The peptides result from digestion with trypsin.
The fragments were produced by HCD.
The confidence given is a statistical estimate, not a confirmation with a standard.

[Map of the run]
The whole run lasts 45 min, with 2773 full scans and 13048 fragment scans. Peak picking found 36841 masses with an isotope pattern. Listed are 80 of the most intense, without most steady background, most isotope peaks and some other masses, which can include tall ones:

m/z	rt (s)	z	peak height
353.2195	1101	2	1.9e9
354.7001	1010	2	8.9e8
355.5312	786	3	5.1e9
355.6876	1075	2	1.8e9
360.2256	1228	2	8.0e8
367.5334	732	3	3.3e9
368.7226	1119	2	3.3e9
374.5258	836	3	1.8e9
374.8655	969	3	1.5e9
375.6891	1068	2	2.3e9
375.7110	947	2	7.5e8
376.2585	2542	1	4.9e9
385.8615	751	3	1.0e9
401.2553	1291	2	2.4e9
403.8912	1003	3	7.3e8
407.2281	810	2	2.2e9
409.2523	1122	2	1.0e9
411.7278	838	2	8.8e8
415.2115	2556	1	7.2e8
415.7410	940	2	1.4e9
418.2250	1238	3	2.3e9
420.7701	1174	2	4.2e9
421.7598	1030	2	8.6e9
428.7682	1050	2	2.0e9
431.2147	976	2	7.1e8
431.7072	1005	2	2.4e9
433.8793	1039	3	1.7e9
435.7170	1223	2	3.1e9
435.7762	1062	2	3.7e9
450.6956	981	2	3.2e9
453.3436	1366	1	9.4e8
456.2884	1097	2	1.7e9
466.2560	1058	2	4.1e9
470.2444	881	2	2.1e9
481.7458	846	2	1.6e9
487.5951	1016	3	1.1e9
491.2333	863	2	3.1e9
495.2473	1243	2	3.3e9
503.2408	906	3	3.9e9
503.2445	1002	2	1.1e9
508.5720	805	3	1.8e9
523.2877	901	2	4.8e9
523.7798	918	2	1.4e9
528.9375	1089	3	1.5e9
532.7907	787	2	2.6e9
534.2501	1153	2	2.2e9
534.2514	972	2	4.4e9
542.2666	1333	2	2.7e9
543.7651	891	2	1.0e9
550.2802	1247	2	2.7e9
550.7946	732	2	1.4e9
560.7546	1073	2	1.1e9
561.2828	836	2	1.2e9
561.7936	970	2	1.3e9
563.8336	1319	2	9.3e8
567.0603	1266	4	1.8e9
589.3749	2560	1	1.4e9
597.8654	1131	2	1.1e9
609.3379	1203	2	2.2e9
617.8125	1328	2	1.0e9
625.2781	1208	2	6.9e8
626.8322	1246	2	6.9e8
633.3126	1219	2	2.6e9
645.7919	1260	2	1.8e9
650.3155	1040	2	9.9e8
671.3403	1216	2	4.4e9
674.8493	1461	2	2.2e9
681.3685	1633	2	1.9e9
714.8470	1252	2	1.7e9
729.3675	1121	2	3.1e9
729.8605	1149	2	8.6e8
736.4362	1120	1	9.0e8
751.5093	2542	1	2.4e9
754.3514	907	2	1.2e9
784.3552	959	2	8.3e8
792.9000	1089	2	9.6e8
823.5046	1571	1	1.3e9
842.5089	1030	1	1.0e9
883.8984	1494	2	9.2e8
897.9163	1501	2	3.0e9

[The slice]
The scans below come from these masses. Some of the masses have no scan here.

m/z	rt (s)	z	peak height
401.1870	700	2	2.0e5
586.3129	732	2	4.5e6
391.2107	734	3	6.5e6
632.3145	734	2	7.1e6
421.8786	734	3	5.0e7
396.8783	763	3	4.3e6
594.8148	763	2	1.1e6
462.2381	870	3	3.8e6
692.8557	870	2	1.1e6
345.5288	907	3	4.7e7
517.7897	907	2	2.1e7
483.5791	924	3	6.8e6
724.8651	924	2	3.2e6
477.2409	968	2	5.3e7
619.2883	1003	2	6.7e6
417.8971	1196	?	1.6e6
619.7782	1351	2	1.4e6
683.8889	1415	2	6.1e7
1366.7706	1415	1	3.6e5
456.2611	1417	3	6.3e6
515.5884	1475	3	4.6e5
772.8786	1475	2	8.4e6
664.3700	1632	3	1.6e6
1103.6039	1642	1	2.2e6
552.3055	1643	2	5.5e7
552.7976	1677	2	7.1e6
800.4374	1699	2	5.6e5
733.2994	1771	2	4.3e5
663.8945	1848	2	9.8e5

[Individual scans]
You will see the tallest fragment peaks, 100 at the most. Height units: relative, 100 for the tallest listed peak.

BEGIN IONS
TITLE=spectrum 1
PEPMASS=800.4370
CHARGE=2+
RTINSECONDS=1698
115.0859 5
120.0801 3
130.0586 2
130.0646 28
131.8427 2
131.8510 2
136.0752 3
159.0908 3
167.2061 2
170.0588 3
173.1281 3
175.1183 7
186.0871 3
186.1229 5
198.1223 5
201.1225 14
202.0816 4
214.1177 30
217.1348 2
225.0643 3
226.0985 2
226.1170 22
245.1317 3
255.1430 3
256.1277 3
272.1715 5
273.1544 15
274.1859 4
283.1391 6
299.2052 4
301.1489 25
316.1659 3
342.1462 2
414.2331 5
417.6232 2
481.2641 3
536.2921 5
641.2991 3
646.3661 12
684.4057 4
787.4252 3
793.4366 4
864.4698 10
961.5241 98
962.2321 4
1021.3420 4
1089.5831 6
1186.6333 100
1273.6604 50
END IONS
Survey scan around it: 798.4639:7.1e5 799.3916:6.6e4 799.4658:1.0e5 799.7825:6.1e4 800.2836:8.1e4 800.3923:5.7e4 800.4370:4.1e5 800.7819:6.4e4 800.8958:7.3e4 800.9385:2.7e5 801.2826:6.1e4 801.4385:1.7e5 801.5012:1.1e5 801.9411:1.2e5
Explained peaks: y(1) +R at 175.1183, y(2) +V at 274.1859, y(5) +MQL at 646.3661, y(6) +F at 793.4366, y(7) +A at 864.4698, y(8) +P at 961.5241, y(8)(2+) at 481.2641, y(9) +Q at 1089.5831, y(10) +P at 1186.6333, y(11) +S at 1273.6604, b(3) +GGV at 214.1177, b(5) +IS at 414.2331, a(3) at 186.1229, internal IS-CO at 173.1281, internal PQ-CO at 198.1223, internal IS at 201.1225, internal PQ at 226.1170, internal PAF at 316.1659, imm. F at 120.0801
Peptide matches:
* GGVISPQPAFMQLVR [99%]

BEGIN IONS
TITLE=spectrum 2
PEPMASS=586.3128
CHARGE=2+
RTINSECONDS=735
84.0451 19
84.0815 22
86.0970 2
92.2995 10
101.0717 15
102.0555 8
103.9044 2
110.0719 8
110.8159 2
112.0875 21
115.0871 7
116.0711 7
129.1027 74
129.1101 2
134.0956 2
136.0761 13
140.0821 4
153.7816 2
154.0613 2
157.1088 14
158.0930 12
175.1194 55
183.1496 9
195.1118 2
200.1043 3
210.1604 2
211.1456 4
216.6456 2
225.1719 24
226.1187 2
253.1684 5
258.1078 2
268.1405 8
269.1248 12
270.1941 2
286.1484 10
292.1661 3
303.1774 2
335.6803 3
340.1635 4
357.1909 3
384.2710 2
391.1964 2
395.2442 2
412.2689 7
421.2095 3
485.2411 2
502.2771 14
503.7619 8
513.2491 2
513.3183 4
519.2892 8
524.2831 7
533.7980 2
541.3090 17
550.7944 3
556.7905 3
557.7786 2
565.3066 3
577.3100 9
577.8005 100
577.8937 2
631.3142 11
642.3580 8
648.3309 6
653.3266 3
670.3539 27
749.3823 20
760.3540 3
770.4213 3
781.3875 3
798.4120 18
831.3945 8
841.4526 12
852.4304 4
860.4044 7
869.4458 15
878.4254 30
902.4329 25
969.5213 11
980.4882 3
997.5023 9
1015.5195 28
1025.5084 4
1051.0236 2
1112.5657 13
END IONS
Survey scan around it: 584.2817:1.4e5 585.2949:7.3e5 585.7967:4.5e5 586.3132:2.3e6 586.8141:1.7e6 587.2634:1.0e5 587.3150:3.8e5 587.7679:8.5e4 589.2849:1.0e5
Explained peaks: y(1) +R at 175.1194, y(2) +Q at 303.1774, y(4) +QA at 502.2771, y(5) +E at 631.3142, y(6) +E at 760.3540, y(7) +A at 831.3945, y(8) +A at 902.4329, y(9) +L at 1015.5195, b(2) +RL at 270.1941, b(4) +AA at 412.2689, b(5) +E at 541.3090, b(6) +E at 670.3539, b(6)(2+) at 335.6803, b(7) +Q at 798.4120, b(8) +A at 869.4458, b(9) +Q at 997.5023, y(1)-H2O at 157.1088, y(1)-NH3 at 158.0930, y(2)-NH3 at 286.1484, y(3)-NH3 at 357.1909, y(4)-NH3 at 485.2411, b(2)-NH3 at 253.1684, b(4)-NH3 at 395.2442, b(5)-NH3 at 524.2831, b(6)-NH3 at 653.3266, b(7)-NH3 at 781.3875, b(7)-NH3(2+) at 391.1964, b(8)-NH3 at 852.4304, b(9)-NH3 at 980.4882, a(4) at 384.2710, a(5) at 513.3183, a(6) at 642.3580, a(7) at 770.4213, a(8) at 841.4526, prec-H2O(2+) at 577.3100, prec-NH3(2+) at 577.8005, internal QA at 200.1043, internal EQ at 258.1078, imm. E-H2O at 84.0451, imm. L/I at 86.0970, imm. Q at 101.0717, imm. E at 102.0555, imm. R-NH3 at 112.0875
Peptide matches:
* RLAAEEQAQR [99%]

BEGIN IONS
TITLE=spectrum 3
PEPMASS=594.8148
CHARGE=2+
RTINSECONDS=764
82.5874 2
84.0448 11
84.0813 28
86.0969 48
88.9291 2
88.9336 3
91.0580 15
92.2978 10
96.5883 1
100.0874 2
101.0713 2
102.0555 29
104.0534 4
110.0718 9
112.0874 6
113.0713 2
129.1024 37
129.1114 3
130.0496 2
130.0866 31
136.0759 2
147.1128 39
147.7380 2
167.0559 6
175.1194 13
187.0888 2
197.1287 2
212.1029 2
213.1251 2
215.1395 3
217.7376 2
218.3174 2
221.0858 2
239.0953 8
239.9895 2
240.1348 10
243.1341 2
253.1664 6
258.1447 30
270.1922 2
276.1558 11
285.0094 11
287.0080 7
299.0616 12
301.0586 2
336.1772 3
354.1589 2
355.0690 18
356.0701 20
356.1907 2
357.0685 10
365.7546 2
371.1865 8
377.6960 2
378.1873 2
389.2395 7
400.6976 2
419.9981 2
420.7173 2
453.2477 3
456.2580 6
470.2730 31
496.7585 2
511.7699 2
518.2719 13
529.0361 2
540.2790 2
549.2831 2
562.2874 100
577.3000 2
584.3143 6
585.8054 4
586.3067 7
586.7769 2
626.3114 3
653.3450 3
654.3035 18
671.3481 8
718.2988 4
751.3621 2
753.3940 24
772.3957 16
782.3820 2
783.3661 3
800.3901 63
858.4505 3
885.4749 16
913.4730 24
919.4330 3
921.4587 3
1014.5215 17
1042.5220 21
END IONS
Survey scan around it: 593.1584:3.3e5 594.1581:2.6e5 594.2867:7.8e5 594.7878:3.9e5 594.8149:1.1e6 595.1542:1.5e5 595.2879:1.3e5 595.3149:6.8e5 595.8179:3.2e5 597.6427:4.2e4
Explained peaks: y(1) +K at 147.1128, y(2) +E at 276.1558, y(3) +L at 389.2395, y(8) at 919.4330, b(2) +IR at 270.1922, b(4) +GE at 456.2580, b(5) +Q at 584.3143, b(6) +S at 671.3481, b(6)(2+) at 336.1772, b(7) +E at 800.3901, b(7)(2+) at 400.6976, b(8) +L at 913.4730, b(9) +E at 1042.5220, y(1)-H2O at 129.1024, y(1)-NH3 at 130.0866, y(2)-H2O at 258.1447, b(2)-NH3 at 253.1664, b(7)-H2O at 782.3820, b(7)-NH3 at 783.3661, a(7) at 772.3957, a(8) at 885.4749, a(9) at 1014.5215, prec-H2O(2+) at 585.8054, prec-NH3(2+) at 586.3067, imm. E-H2O at 84.0448, imm. K-NH3 at 84.0813, imm. L/I at 86.0969, imm. Q at 101.0713, imm. E at 102.0555, imm. R-NH3 at 112.0874
Peptide matches:
* IRGEQSELEK [99%]

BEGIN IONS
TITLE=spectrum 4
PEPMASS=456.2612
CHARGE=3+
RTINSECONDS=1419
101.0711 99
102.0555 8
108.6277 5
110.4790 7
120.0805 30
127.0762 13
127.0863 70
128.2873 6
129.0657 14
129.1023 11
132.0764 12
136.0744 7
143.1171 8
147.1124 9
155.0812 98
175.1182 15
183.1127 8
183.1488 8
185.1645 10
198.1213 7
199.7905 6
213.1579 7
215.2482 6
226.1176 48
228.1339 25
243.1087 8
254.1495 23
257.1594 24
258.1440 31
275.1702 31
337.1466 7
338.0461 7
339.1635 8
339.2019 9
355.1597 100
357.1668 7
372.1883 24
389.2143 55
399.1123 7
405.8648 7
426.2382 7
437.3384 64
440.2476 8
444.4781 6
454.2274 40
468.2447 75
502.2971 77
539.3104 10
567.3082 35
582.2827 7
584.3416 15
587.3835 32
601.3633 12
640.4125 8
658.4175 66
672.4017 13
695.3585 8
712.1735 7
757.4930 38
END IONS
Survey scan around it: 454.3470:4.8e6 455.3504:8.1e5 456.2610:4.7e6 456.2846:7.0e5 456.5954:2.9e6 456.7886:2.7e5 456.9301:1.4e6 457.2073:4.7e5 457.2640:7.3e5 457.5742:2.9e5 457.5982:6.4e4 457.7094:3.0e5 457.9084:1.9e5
Explained peaks: y(1) +K at 147.1124, y(2) +Q at 275.1702, y(3) +N at 389.2143, y(4) +L at 502.2971, y(5) +V at 601.3633, y(6) +A at 672.4017, b(3) +LPQ at 339.2019, b(4) +E at 468.2447, b(5) +V at 567.3082, y(1)-H2O at 129.1023, y(2)-H2O at 257.1594, y(2)-NH3 at 258.1440, y(3)-NH3 at 372.1883, y(5)-NH3 at 584.3416, a(2) at 183.1488, a(4) at 440.2476, internal PQE-H2O at 337.1466, internal PQE at 355.1597, internal PQEV at 454.2274, internal PQEVQ at 582.2827, imm. Q at 101.0711, imm. E at 102.0555
Peptide matches:
* LPQEVQAVLNQK [99%]

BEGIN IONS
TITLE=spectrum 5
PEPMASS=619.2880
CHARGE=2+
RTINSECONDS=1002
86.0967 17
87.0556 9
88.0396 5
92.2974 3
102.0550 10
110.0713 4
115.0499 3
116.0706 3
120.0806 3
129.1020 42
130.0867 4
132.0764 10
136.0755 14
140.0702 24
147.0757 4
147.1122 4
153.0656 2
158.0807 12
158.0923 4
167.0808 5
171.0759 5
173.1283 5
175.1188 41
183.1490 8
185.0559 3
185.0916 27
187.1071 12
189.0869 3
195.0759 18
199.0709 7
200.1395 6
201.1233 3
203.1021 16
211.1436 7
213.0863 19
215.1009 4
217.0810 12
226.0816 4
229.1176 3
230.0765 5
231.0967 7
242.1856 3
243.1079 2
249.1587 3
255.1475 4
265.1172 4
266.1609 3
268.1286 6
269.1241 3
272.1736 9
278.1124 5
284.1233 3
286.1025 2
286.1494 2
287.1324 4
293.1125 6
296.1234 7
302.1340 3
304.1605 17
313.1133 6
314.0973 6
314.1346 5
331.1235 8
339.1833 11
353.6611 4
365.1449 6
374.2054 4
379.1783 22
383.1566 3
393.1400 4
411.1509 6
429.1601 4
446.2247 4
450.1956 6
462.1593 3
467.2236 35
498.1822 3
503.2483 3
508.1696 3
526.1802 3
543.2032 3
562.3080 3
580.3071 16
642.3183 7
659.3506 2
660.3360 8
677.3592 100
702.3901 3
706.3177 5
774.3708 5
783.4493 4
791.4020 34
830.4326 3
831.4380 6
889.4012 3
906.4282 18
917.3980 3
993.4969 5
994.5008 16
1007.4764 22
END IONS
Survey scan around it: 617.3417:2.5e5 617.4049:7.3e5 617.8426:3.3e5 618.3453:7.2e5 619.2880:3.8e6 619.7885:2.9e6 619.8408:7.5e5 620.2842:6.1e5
Explained peaks: y(1) +R at 175.1188, y(2) +E at 304.1605, y(3) +Y at 467.2236, y(4) +L at 580.3071, y(5) +P at 677.3592, y(5)(2+) at 339.1833, y(6) +N at 791.4020, y(7) +D at 906.4282, y(8) +T at 1007.4764, b(2) +ET at 231.0967, y(1)-NH3 at 158.0923, y(2)-H2O at 286.1494, y(2)-NH3 at 287.1324, y(3)-NH3 at 450.1956, y(5)-H2O at 659.3506, y(5)-NH3 at 660.3360, y(6)-NH3 at 774.3708, y(7)-NH3 at 889.4012, b(2)-H2O at 213.0863, b(3)-H2O at 314.1346, b(4)-H2O at 429.1601, b(5)-H2O at 543.2032, a(1) at 102.0550, a(2) at 203.1021, internal PL-CO at 183.1490, internal TD-CO at 189.0869, internal TD-H2O at 199.0709, internal PL at 211.1436, internal TD at 217.0810, internal DN at 230.0765, internal YE-CO at 265.1172, internal YE at 293.1125, internal TDN-H2O at 313.1133, internal TDN at 331.1235, internal PLY at 374.2054, internal PLYE at 503.2483, imm. L/I at 86.0967, imm. N at 87.0556, imm. D at 88.0396, imm. Y at 136.0755
Peptide matches:
* ETTDNPLYER [99%]

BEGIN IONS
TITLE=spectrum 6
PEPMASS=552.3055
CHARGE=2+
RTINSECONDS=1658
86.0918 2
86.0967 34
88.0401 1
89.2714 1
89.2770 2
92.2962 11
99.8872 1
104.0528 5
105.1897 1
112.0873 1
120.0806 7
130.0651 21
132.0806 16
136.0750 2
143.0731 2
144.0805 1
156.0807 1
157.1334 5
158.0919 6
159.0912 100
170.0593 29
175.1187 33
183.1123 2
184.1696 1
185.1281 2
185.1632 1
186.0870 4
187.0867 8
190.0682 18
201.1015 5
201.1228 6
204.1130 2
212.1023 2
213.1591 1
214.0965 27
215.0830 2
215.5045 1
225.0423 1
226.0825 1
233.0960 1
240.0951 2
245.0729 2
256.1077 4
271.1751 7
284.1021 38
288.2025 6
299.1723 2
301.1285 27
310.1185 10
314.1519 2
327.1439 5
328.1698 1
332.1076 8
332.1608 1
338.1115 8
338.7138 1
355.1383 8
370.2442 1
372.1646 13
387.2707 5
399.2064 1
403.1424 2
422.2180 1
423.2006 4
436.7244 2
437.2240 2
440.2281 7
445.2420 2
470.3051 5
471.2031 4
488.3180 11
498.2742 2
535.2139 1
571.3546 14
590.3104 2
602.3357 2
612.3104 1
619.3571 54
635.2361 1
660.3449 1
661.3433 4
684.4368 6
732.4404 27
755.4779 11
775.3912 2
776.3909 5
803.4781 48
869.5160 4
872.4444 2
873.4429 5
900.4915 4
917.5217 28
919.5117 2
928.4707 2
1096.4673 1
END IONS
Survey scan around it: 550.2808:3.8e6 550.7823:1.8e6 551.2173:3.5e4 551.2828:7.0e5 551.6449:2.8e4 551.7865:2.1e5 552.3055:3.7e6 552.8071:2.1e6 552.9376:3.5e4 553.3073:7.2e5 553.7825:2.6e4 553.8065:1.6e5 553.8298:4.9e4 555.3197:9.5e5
Explained peaks: y(1) +R at 175.1187, y(2) +L at 288.2025, y(3) +V at 387.2707, y(4) +T at 488.3180, y(5) +M at 619.3571, y(6) +I at 732.4404, y(7) +A at 803.4781, y(8) +N at 917.5217, b(2) +WN at 301.1285, b(3) +A at 372.1646, y(1)-NH3 at 158.0919, y(2)-NH3 at 271.1751, y(3)-NH3 at 370.2442, y(4)-H2O at 470.3051, y(5)-NH3 at 602.3357, y(8)-NH3 at 900.4915, b(2)-NH3 at 284.1021, b(3)-NH3 at 355.1383, internal AI-CO at 157.1334, internal TV-H2O at 183.1123, internal AI at 185.1281, internal VL-CO at 185.1632, internal NA at 186.0870, internal TV at 201.1228, internal VL at 213.1591, internal MT-H2O at 215.0830, internal MT at 233.0960, internal NAI at 299.1723, internal MTV-H2O at 314.1519, internal MTV at 332.1608, imm. L/I at 86.0967, imm. M at 104.0528, imm. R-NH3 at 112.0873, imm. W at 159.0912
Peptide matches:
* WNAIMTVLR [99%]

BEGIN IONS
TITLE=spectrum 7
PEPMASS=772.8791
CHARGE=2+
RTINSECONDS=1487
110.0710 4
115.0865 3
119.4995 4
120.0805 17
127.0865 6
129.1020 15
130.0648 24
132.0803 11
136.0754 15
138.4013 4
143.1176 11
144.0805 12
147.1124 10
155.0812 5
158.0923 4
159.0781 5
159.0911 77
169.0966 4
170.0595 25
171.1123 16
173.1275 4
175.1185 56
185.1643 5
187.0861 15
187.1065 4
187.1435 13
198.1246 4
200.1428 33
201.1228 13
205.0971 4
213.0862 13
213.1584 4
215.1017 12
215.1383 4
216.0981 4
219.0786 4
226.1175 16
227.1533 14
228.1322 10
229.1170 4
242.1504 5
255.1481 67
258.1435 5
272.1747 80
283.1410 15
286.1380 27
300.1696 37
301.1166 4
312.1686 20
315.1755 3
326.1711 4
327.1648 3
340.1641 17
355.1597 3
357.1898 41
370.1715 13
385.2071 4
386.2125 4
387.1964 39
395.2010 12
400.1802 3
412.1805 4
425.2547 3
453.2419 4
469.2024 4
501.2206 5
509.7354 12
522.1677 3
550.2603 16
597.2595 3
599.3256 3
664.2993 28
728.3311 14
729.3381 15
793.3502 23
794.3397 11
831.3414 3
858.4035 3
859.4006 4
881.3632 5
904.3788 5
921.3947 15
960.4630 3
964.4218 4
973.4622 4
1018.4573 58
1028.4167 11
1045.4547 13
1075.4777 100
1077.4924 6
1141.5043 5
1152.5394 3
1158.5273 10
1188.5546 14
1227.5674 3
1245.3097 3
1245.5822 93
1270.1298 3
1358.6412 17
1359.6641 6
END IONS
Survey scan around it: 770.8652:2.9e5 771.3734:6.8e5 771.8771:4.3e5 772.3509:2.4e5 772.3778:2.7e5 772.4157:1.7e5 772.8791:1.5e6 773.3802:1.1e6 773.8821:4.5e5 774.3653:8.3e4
Explained peaks: y(1) +R at 175.1185, y(3) +PD at 387.1964, y(4) +Y at 550.2603, y(5) +N at 664.2993, y(6) +E at 793.3502, y(7) +Q at 921.3947, y(8) +P at 1018.4573, y(8)(2+) at 509.7354, y(9) +G at 1075.4777, y(10) +L at 1188.5546, y(11) +G at 1245.5822, b(2) +WL at 300.1696, b(3) +G at 357.1898, y(1)-NH3 at 158.0923, y(3)-NH3 at 370.1715, y(7)-NH3 at 904.3788, y(8)-NH3(2+) at 501.2206, y(11)-H2O at 1227.5674, a(2) at 272.1747, internal GP-CO at 127.0865, internal LG-CO at 143.1176, internal GP at 155.0812, internal LG at 171.1123, internal PQ-CO at 198.1246, internal PD at 213.0862, internal PQ at 226.1175, internal GLG at 228.1322, internal GPQ at 283.1410, internal PQE at 355.1597, internal GPQE at 412.1805, internal PQEN at 469.2024, imm. Y at 136.0754, imm. W at 159.0911
Peptide matches:
* WLGLGPQENYPDR [99%]

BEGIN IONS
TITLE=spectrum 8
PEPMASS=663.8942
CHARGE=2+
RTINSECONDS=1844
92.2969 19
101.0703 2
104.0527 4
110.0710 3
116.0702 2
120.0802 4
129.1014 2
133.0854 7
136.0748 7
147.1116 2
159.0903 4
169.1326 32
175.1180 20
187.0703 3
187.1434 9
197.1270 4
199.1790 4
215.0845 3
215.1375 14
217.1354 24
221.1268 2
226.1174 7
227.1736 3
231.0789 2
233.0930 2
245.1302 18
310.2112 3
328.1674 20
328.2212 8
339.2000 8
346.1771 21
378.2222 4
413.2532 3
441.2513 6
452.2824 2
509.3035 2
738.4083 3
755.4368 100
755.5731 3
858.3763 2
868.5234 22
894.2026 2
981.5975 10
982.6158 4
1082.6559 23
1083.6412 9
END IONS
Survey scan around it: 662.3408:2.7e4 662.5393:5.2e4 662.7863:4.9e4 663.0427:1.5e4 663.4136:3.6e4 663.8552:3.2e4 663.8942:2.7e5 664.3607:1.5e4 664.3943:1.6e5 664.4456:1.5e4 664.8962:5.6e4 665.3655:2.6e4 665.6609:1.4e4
Explained peaks: y(1) +R at 175.1180, y(6) at 755.4368, y(6)(2+) at 378.2222, y(7) +L at 868.5234, y(8) +L at 981.5975, y(9) +T at 1082.6559, b(2) +LM at 245.1302, b(3) +T at 346.1771, y(6)-NH3 at 738.4083, b(3)-H2O at 328.1674, b(4)-H2O at 441.2513, a(2) at 217.1354, internal TL-CO at 187.1434, internal TL-H2O at 197.1270, internal LL-CO at 199.1790, internal MT-H2O at 215.0845, internal TL at 215.1375, internal PQ at 226.1174, internal LL at 227.1736, internal MT at 233.0930, internal TLL-H2O at 310.2112, internal TLL at 328.2212, internal LPQ at 339.2000, internal LLPQ at 452.2824, imm. Q at 101.0703, imm. M at 104.0527
Peptide matches:
* LMTLLPQLLER [99%]

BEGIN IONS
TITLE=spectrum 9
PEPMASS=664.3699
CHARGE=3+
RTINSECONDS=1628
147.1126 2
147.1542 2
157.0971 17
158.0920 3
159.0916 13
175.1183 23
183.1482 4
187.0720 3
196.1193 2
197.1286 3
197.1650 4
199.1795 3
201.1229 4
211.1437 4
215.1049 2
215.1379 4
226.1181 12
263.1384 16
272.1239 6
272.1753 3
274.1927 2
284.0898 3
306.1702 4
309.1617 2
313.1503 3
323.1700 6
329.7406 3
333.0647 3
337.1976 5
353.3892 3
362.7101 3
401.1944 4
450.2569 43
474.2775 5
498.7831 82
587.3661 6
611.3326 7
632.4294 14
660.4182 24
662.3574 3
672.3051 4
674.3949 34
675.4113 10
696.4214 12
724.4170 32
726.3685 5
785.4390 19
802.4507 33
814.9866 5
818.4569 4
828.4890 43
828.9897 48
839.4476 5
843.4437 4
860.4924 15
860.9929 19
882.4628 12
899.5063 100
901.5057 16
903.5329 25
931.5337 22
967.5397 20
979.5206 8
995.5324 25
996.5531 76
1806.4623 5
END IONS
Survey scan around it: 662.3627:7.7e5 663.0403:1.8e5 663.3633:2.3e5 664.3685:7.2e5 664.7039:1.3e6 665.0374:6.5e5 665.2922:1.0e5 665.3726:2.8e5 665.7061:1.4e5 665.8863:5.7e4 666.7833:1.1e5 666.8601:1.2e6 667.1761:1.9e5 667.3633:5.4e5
Explained peaks: y(1) +R at 175.1183, y(3) +WL at 474.2775, y(4) +L at 587.3661, y(5) +S at 674.3949, y(6) +Q at 802.4507, y(7) +P at 899.5063, y(7)(2+) at 450.2569, y(8) +P at 996.5531, y(8)(2+) at 498.7831, y(14)(2+) at 860.4924, y(16)(2+) +VD at 967.5397, b(2) +GV at 157.0971, b(3) +D at 272.1239, b(6) +PM(+15.99)R at 672.3051, b(8) +PL at 882.4628, b(9) +L at 995.5324, y(1)-NH3 at 158.0920, y(6)-NH3 at 785.4390, y(8)-NH3 at 979.5206, y(14)-CH4SO(2+) at 828.4890, b(9)-CH4SO at 931.5337, b(15)-H2O(2+) at 843.4437, internal PL-CO at 183.1482, internal SL at 201.1229, internal PL at 211.1437, internal PQ at 226.1181, internal PQS at 313.1503, internal PPQ at 323.1700, internal PM(+15.99)R at 401.1944, internal PM(+15.99)RPL at 611.3326, internal PM(+15.99)RPLL at 724.4170, imm. W at 159.0916, y(14)-CH4SO(2+) M+1 at 828.9897, y(14)(2+) M+1 at 860.9929
Peptide matches:
* GVDPM(+15.99)RPLLPPQSLWLR [99%]

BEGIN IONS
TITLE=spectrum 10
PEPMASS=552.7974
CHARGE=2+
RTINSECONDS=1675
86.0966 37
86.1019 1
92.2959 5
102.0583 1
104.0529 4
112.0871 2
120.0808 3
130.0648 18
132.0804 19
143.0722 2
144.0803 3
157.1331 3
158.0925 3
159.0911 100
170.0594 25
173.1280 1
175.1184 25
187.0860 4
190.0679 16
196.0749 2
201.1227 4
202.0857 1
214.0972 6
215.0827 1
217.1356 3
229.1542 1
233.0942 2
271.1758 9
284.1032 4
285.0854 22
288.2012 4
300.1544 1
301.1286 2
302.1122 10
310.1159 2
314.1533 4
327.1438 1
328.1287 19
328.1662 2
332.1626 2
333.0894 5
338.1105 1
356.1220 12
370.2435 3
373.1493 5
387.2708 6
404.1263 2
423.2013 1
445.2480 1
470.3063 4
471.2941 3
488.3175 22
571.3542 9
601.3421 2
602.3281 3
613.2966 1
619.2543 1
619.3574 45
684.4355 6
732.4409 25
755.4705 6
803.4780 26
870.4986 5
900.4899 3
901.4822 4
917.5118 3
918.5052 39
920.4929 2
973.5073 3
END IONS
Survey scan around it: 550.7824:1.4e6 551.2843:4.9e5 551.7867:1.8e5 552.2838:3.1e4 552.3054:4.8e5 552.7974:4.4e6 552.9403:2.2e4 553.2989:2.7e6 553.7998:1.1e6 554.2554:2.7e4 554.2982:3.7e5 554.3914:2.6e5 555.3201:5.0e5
Compared with scan 6, the neutral mass is about 0.98 Da heavier. The peaks in common include scan 6's y(1), y(2), y(3), y(4), y(5), y(6) and y(7). Shifted by that mass: that scan's b(2) to 302.1122, b(3) to 373.1493, y(8) to 918.5052.
Explained peaks: y(1) +R at 175.1184, y(2) +L at 288.2012, y(3) +V at 387.2708, y(4) +T at 488.3175, y(5) +M at 619.3574, y(6) +I at 732.4409, y(7) +A at 803.4780, y(8) +N(+0.98) at 918.5052, b(2) +WN(+0.98) at 302.1122, b(3) +A at 373.1493, y(1)-NH3 at 158.0925, y(2)-NH3 at 271.1758, y(3)-NH3 at 370.2435, y(4)-H2O at 470.3063, y(4)-NH3 at 471.2941, y(5)-H2O at 601.3421, y(5)-NH3 at 602.3281, y(8)-H2O at 900.4899, y(8)-NH3 at 901.4822, b(2)-H2O at 284.1032, b(2)-NH3 at 285.0854, b(3)-NH3 at 356.1220, internal TV-CO at 173.1280, internal TV at 201.1227, internal MT-H2O at 215.0827, internal MT at 233.0942, internal N(+0.98)AI at 300.1544, internal MTV-H2O at 314.1533, internal MTV at 332.1626, internal IMTV at 445.2480, imm. L/I at 86.0966, imm. M at 104.0529, imm. R-NH3 at 112.0871, imm. W at 159.0911
Peptide matches:
* WN(+0.98)AIMTVLR [99%]

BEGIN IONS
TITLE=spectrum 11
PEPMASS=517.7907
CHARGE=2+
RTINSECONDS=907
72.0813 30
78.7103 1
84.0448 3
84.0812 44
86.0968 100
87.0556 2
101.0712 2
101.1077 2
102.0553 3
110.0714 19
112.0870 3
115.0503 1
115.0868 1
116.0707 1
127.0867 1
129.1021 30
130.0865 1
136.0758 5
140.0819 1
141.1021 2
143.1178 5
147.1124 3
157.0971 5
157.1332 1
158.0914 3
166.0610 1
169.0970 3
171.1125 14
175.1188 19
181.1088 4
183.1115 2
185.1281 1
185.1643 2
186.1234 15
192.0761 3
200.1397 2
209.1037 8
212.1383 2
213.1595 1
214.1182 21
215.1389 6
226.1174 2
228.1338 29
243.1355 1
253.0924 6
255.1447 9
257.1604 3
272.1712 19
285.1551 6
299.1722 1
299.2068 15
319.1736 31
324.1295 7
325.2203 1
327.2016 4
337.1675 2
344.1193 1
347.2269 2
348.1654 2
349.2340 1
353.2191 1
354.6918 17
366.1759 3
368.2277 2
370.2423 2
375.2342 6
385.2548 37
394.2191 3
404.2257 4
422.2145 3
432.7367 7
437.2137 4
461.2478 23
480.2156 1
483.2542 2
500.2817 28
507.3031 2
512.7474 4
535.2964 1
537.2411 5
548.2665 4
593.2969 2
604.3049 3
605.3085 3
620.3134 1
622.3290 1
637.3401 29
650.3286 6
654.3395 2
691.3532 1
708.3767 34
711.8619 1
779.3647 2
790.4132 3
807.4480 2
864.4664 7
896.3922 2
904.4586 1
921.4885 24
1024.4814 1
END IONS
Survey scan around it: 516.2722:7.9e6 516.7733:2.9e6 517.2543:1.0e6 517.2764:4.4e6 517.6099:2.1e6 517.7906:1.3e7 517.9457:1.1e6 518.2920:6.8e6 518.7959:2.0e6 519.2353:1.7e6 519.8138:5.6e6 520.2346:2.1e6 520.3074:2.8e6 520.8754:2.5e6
Explained peaks: y(1) +R at 175.1188, y(2) +P at 272.1712, y(3) +L at 385.2548, y(4) +D at 500.2817, y(5) +H at 637.3401, y(5)(2+) at 319.1736, y(6) +A at 708.3767, y(6)(2+) at 354.6918, y(7) +V at 807.4480, y(7)(2+) at 404.2257, y(8) +G at 864.4664, y(8)(2+) at 432.7367, y(9) +G at 921.4885, y(9)(2+) at 461.2478, b(2) +IG at 171.1125, b(3) +G at 228.1338, b(4) +V at 327.2016, b(6) +AH at 535.2964, b(7) +D at 650.3286, y(1)-NH3 at 158.0914, y(2)-NH3 at 255.1447, y(3)-NH3 at 368.2277, y(4)-NH3 at 483.2542, y(5)-NH3 at 620.3134, y(6)-NH3 at 691.3532, y(7)-NH3 at 790.4132, y(9)-NH3 at 904.4586, a(2) at 143.1178, a(3) at 200.1397, a(4) at 299.2068, a(6) at 507.3031, a(7) at 622.3290, internal GG-CO at 87.0556, internal GG at 115.0503, internal GV-CO at 129.1021, internal GV at 157.0971, internal AH-CO at 181.1088, internal AH at 209.1037, internal GGV at 214.1182, internal HD at 253.0924, internal GGVA at 285.1551, internal AHD at 324.1295, internal HDL at 366.1759, internal AHDL at 437.2137, imm. V at 72.0813, imm. L/I at 86.0968, imm. H at 110.0714, imm. R-NH3 at 112.0870
Peptide matches:
* IGGVAHDLPR [99%]

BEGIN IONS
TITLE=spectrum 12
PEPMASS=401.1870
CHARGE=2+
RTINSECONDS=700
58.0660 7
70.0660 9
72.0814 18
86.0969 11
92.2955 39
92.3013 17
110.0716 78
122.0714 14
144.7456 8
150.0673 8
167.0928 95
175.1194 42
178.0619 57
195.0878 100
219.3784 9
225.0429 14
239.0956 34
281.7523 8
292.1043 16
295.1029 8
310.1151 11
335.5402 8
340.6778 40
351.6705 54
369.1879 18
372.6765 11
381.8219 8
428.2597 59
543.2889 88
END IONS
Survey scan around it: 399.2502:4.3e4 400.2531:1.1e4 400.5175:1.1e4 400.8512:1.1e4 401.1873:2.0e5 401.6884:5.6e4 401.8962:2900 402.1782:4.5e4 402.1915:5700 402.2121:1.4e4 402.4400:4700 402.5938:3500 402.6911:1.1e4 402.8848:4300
Explained peaks: y(1) +R at 175.1194, y(6)(2+) at 372.6765, b(2) +GH at 195.0878, b(3) +D at 310.1151, y(4)-CH4SO at 428.2597, y(5)-CH4SO at 543.2889, y(6)-CH4SO(2+) at 340.6778, b(3)-H2O at 292.1043, a(2) at 167.0928, prec-CH4SO(2+) at 369.1879, imm. L/I at 86.0969, imm. H at 110.0716
Peptide matches:
* GHDM(+15.99)GLR [98%]

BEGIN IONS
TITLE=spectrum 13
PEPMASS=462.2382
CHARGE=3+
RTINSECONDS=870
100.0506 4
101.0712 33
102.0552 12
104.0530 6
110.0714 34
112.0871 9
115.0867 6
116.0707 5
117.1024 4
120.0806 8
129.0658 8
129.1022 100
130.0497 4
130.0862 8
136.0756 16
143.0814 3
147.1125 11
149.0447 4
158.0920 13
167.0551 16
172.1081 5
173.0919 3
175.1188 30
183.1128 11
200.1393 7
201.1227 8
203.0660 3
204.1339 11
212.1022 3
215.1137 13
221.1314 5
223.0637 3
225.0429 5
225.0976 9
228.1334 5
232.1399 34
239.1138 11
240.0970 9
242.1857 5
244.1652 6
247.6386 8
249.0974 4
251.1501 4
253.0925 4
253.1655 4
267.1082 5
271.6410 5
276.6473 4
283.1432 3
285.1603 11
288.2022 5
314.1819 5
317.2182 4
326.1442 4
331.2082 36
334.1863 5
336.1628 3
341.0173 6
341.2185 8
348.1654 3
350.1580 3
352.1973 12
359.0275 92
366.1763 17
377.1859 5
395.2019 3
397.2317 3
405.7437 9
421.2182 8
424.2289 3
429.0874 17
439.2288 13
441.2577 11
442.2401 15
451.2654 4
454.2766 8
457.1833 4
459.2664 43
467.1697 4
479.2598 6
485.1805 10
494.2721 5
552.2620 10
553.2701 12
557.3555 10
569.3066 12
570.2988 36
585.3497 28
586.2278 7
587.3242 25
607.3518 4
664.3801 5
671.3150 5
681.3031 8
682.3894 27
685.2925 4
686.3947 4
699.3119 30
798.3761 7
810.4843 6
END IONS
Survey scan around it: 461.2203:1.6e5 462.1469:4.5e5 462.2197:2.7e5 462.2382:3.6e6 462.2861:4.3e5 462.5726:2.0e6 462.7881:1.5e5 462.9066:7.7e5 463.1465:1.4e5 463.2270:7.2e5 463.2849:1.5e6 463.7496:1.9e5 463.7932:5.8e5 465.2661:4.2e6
Explained peaks: y(1) +R at 175.1188, y(2) +G at 232.1399, y(3) +V at 331.2082, y(4) +Q at 459.2664, y(5) +Q at 587.3242, y(6) +V at 686.3947, b(3) +LTH at 352.1973, b(4) +S at 439.2288, b(6) +ME at 699.3119, b(6)(2+) at 350.1580, b(7) +V at 798.3761, y(1)-NH3 at 158.0920, y(2)-NH3 at 215.1137, y(3)-NH3 at 314.1819, y(4)-H2O at 441.2577, y(4)-NH3 at 442.2401, y(5)-NH3 at 570.2988, b(3)-H2O at 334.1863, b(4)-H2O at 421.2182, b(5)-H2O at 552.2620, b(6)-H2O at 681.3031, a(6) at 671.3150, internal THS at 326.1442, internal THSM at 457.1833, internal HSME at 485.1805, imm. Q at 101.0712, imm. E at 102.0552, imm. M at 104.0530, imm. H at 110.0714, imm. R-NH3 at 112.0871
Peptide matches:
* LTHSMEVQQVGR [99%]
Probably co-isolated: LKLDHLGK/2 at m/z 462.29, with y(1) at 147.1125, y(2) at 204.1339, b(2) at 242.1857, y(3) at 317.2182, y(4) at 454.2766, y(5) at 569.3066, b(5) at 607.3518, y(6) at 682.3894, y(7) at 810.4843

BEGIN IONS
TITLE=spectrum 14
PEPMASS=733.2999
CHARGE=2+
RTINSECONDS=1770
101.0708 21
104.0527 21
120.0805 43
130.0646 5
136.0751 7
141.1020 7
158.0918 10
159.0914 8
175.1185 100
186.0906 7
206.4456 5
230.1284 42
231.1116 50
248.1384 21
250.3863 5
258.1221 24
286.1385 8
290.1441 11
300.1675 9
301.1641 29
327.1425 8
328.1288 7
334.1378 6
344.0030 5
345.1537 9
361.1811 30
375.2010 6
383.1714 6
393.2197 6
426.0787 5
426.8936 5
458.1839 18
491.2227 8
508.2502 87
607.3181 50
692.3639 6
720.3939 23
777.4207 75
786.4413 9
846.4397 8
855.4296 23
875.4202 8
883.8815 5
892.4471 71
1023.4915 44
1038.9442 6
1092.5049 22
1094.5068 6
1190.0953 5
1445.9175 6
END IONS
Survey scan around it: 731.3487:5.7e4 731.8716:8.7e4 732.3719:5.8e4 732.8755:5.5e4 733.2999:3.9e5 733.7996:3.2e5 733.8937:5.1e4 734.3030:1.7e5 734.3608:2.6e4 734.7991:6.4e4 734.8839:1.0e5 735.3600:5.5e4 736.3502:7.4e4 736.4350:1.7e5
Explained peaks: none made
Peptide matches: unidentified

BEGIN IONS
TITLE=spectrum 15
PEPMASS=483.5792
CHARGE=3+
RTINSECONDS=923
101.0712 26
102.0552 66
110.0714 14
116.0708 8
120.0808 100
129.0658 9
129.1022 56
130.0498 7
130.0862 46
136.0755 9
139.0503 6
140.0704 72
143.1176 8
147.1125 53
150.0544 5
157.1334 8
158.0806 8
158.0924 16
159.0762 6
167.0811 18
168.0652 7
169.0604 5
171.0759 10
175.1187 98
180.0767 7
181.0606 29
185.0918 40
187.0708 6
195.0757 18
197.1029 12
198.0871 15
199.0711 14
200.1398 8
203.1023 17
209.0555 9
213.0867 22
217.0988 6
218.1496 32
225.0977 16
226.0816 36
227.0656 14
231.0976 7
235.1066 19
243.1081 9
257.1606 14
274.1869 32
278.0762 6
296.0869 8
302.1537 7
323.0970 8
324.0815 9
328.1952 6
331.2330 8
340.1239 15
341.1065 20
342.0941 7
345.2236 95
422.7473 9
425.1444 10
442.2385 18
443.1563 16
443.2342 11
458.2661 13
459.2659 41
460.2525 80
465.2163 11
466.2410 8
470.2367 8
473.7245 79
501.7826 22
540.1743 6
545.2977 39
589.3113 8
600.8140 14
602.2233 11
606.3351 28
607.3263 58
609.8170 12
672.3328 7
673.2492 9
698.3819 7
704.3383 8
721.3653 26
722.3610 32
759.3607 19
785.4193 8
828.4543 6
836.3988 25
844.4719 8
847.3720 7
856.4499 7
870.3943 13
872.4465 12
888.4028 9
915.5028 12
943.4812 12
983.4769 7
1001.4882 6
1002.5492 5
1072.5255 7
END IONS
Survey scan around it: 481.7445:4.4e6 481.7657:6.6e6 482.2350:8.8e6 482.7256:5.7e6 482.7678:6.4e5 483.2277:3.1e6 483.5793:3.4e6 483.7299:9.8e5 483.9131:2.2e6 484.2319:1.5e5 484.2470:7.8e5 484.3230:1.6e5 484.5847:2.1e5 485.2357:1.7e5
Explained peaks: y(1) +K at 147.1125, y(2) +A at 218.1496, y(3) +L at 331.2330, y(7)(2+) at 422.7473, y(8)(2+) +A at 458.2661, y(9) +S at 1002.5492, y(9)(2+) at 501.7826, y(10)(2+) +S at 545.2977, y(11)(2+) +E at 609.8170, b(2) +ET at 231.0976, y(1)-H2O at 129.1022, y(1)-NH3 at 130.0862, y(2)-H2O at 200.1398, y(11)-H2O(2+) at 600.8140, b(2)-H2O at 213.0867, a(1) at 102.0552, a(2) at 203.1023
Peptide matches:
* ETESSAVREELAK [99%]

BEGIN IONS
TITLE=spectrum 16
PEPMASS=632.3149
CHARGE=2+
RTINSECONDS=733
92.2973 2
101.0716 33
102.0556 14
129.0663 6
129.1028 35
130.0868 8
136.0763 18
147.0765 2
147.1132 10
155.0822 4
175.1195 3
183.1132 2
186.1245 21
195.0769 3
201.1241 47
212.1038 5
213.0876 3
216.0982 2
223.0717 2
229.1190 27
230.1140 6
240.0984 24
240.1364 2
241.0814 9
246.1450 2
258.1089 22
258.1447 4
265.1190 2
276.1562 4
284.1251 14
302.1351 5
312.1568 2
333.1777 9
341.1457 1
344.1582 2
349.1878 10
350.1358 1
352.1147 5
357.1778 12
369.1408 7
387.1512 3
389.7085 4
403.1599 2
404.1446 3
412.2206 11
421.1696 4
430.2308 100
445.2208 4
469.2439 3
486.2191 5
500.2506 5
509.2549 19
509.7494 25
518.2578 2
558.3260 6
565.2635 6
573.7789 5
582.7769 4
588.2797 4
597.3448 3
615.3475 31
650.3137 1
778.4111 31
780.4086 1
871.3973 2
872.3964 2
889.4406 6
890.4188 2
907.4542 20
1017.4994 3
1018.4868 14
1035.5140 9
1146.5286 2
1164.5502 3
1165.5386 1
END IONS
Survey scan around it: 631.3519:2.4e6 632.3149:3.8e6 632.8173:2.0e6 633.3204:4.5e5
Explained peaks: y(1) +K at 147.1132, y(2) +E at 276.1562, y(3) +G at 333.1777, y(4) +P at 430.2308, y(5) +K at 558.3260, y(6) +G at 615.3475, y(7) +Y at 778.4111, y(7)(2+) at 389.7085, y(8) +E at 907.4542, y(9) +Q at 1035.5140, y(9)(2+) at 518.2578, y(10) +E at 1164.5502, y(10)(2+) at 582.7769, b(2) +VE at 229.1190, b(3) +Q at 357.1778, b(4) +E at 486.2191, y(1)-H2O at 129.1028, y(1)-NH3 at 130.0868, y(2)-H2O at 258.1447, y(4)-H2O at 412.2206, y(8)-H2O at 889.4406, y(8)-H2O(2+) at 445.2208, y(9)-H2O at 1017.4994, y(9)-NH3 at 1018.4868, y(9)-H2O(2+) at 509.2549, y(9)-NH3(2+) at 509.7494, y(10)-H2O(2+) at 573.7789, a(2) at 201.1241, internal PG at 155.0822, internal GK at 186.1245, internal EQ-CO at 230.1140, internal EQ-H2O at 240.0984, internal EQ at 258.1089, internal PGE at 284.1251, internal YGK at 349.1878, internal EYG at 350.1358, internal EQE-H2O at 369.1408, internal EQE at 387.1512, internal QEY-H2O at 403.1599, internal QEY at 421.1696, imm. Q at 101.0716, imm. E at 102.0556, imm. Y at 136.0763
Peptide matches:
* VEQEYGKPGEK [99%]

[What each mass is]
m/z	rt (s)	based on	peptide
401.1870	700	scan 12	GHDM(+15.99)GLR
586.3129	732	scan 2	RLAAEEQAQR
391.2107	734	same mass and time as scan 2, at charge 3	RLAAEEQAQR
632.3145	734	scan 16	VEQEYGKPGEK
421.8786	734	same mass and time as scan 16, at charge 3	VEQEYGKPGEK
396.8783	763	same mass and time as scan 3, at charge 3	IRGEQSELEK
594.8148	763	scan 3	IRGEQSELEK
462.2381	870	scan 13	LTHSMEVQQVGR
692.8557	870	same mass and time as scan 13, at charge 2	LTHSMEVQQVGR
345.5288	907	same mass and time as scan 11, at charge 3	IGGVAHDLPR
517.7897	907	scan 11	IGGVAHDLPR
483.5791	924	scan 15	ETESSAVREELAK
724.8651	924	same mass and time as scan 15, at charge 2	ETESSAVREELAK
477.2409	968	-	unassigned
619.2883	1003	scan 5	ETTDNPLYER
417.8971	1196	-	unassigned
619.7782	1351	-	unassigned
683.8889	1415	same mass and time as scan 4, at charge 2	LPQEVQAVLNQK
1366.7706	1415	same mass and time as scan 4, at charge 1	LPQEVQAVLNQK
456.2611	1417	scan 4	LPQEVQAVLNQK
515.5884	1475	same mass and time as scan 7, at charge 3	WLGLGPQENYPDR
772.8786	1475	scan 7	WLGLGPQENYPDR
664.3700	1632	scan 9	GVDPM(+15.99)RPLLPPQSLWLR
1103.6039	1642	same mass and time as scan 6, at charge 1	WNAIMTVLR
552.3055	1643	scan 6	WNAIMTVLR
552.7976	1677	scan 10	WN(+0.98)AIMTVLR
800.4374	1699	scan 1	GGVISPQPAFMQLVR
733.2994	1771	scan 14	unassigned
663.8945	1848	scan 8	LMTLLPQLLER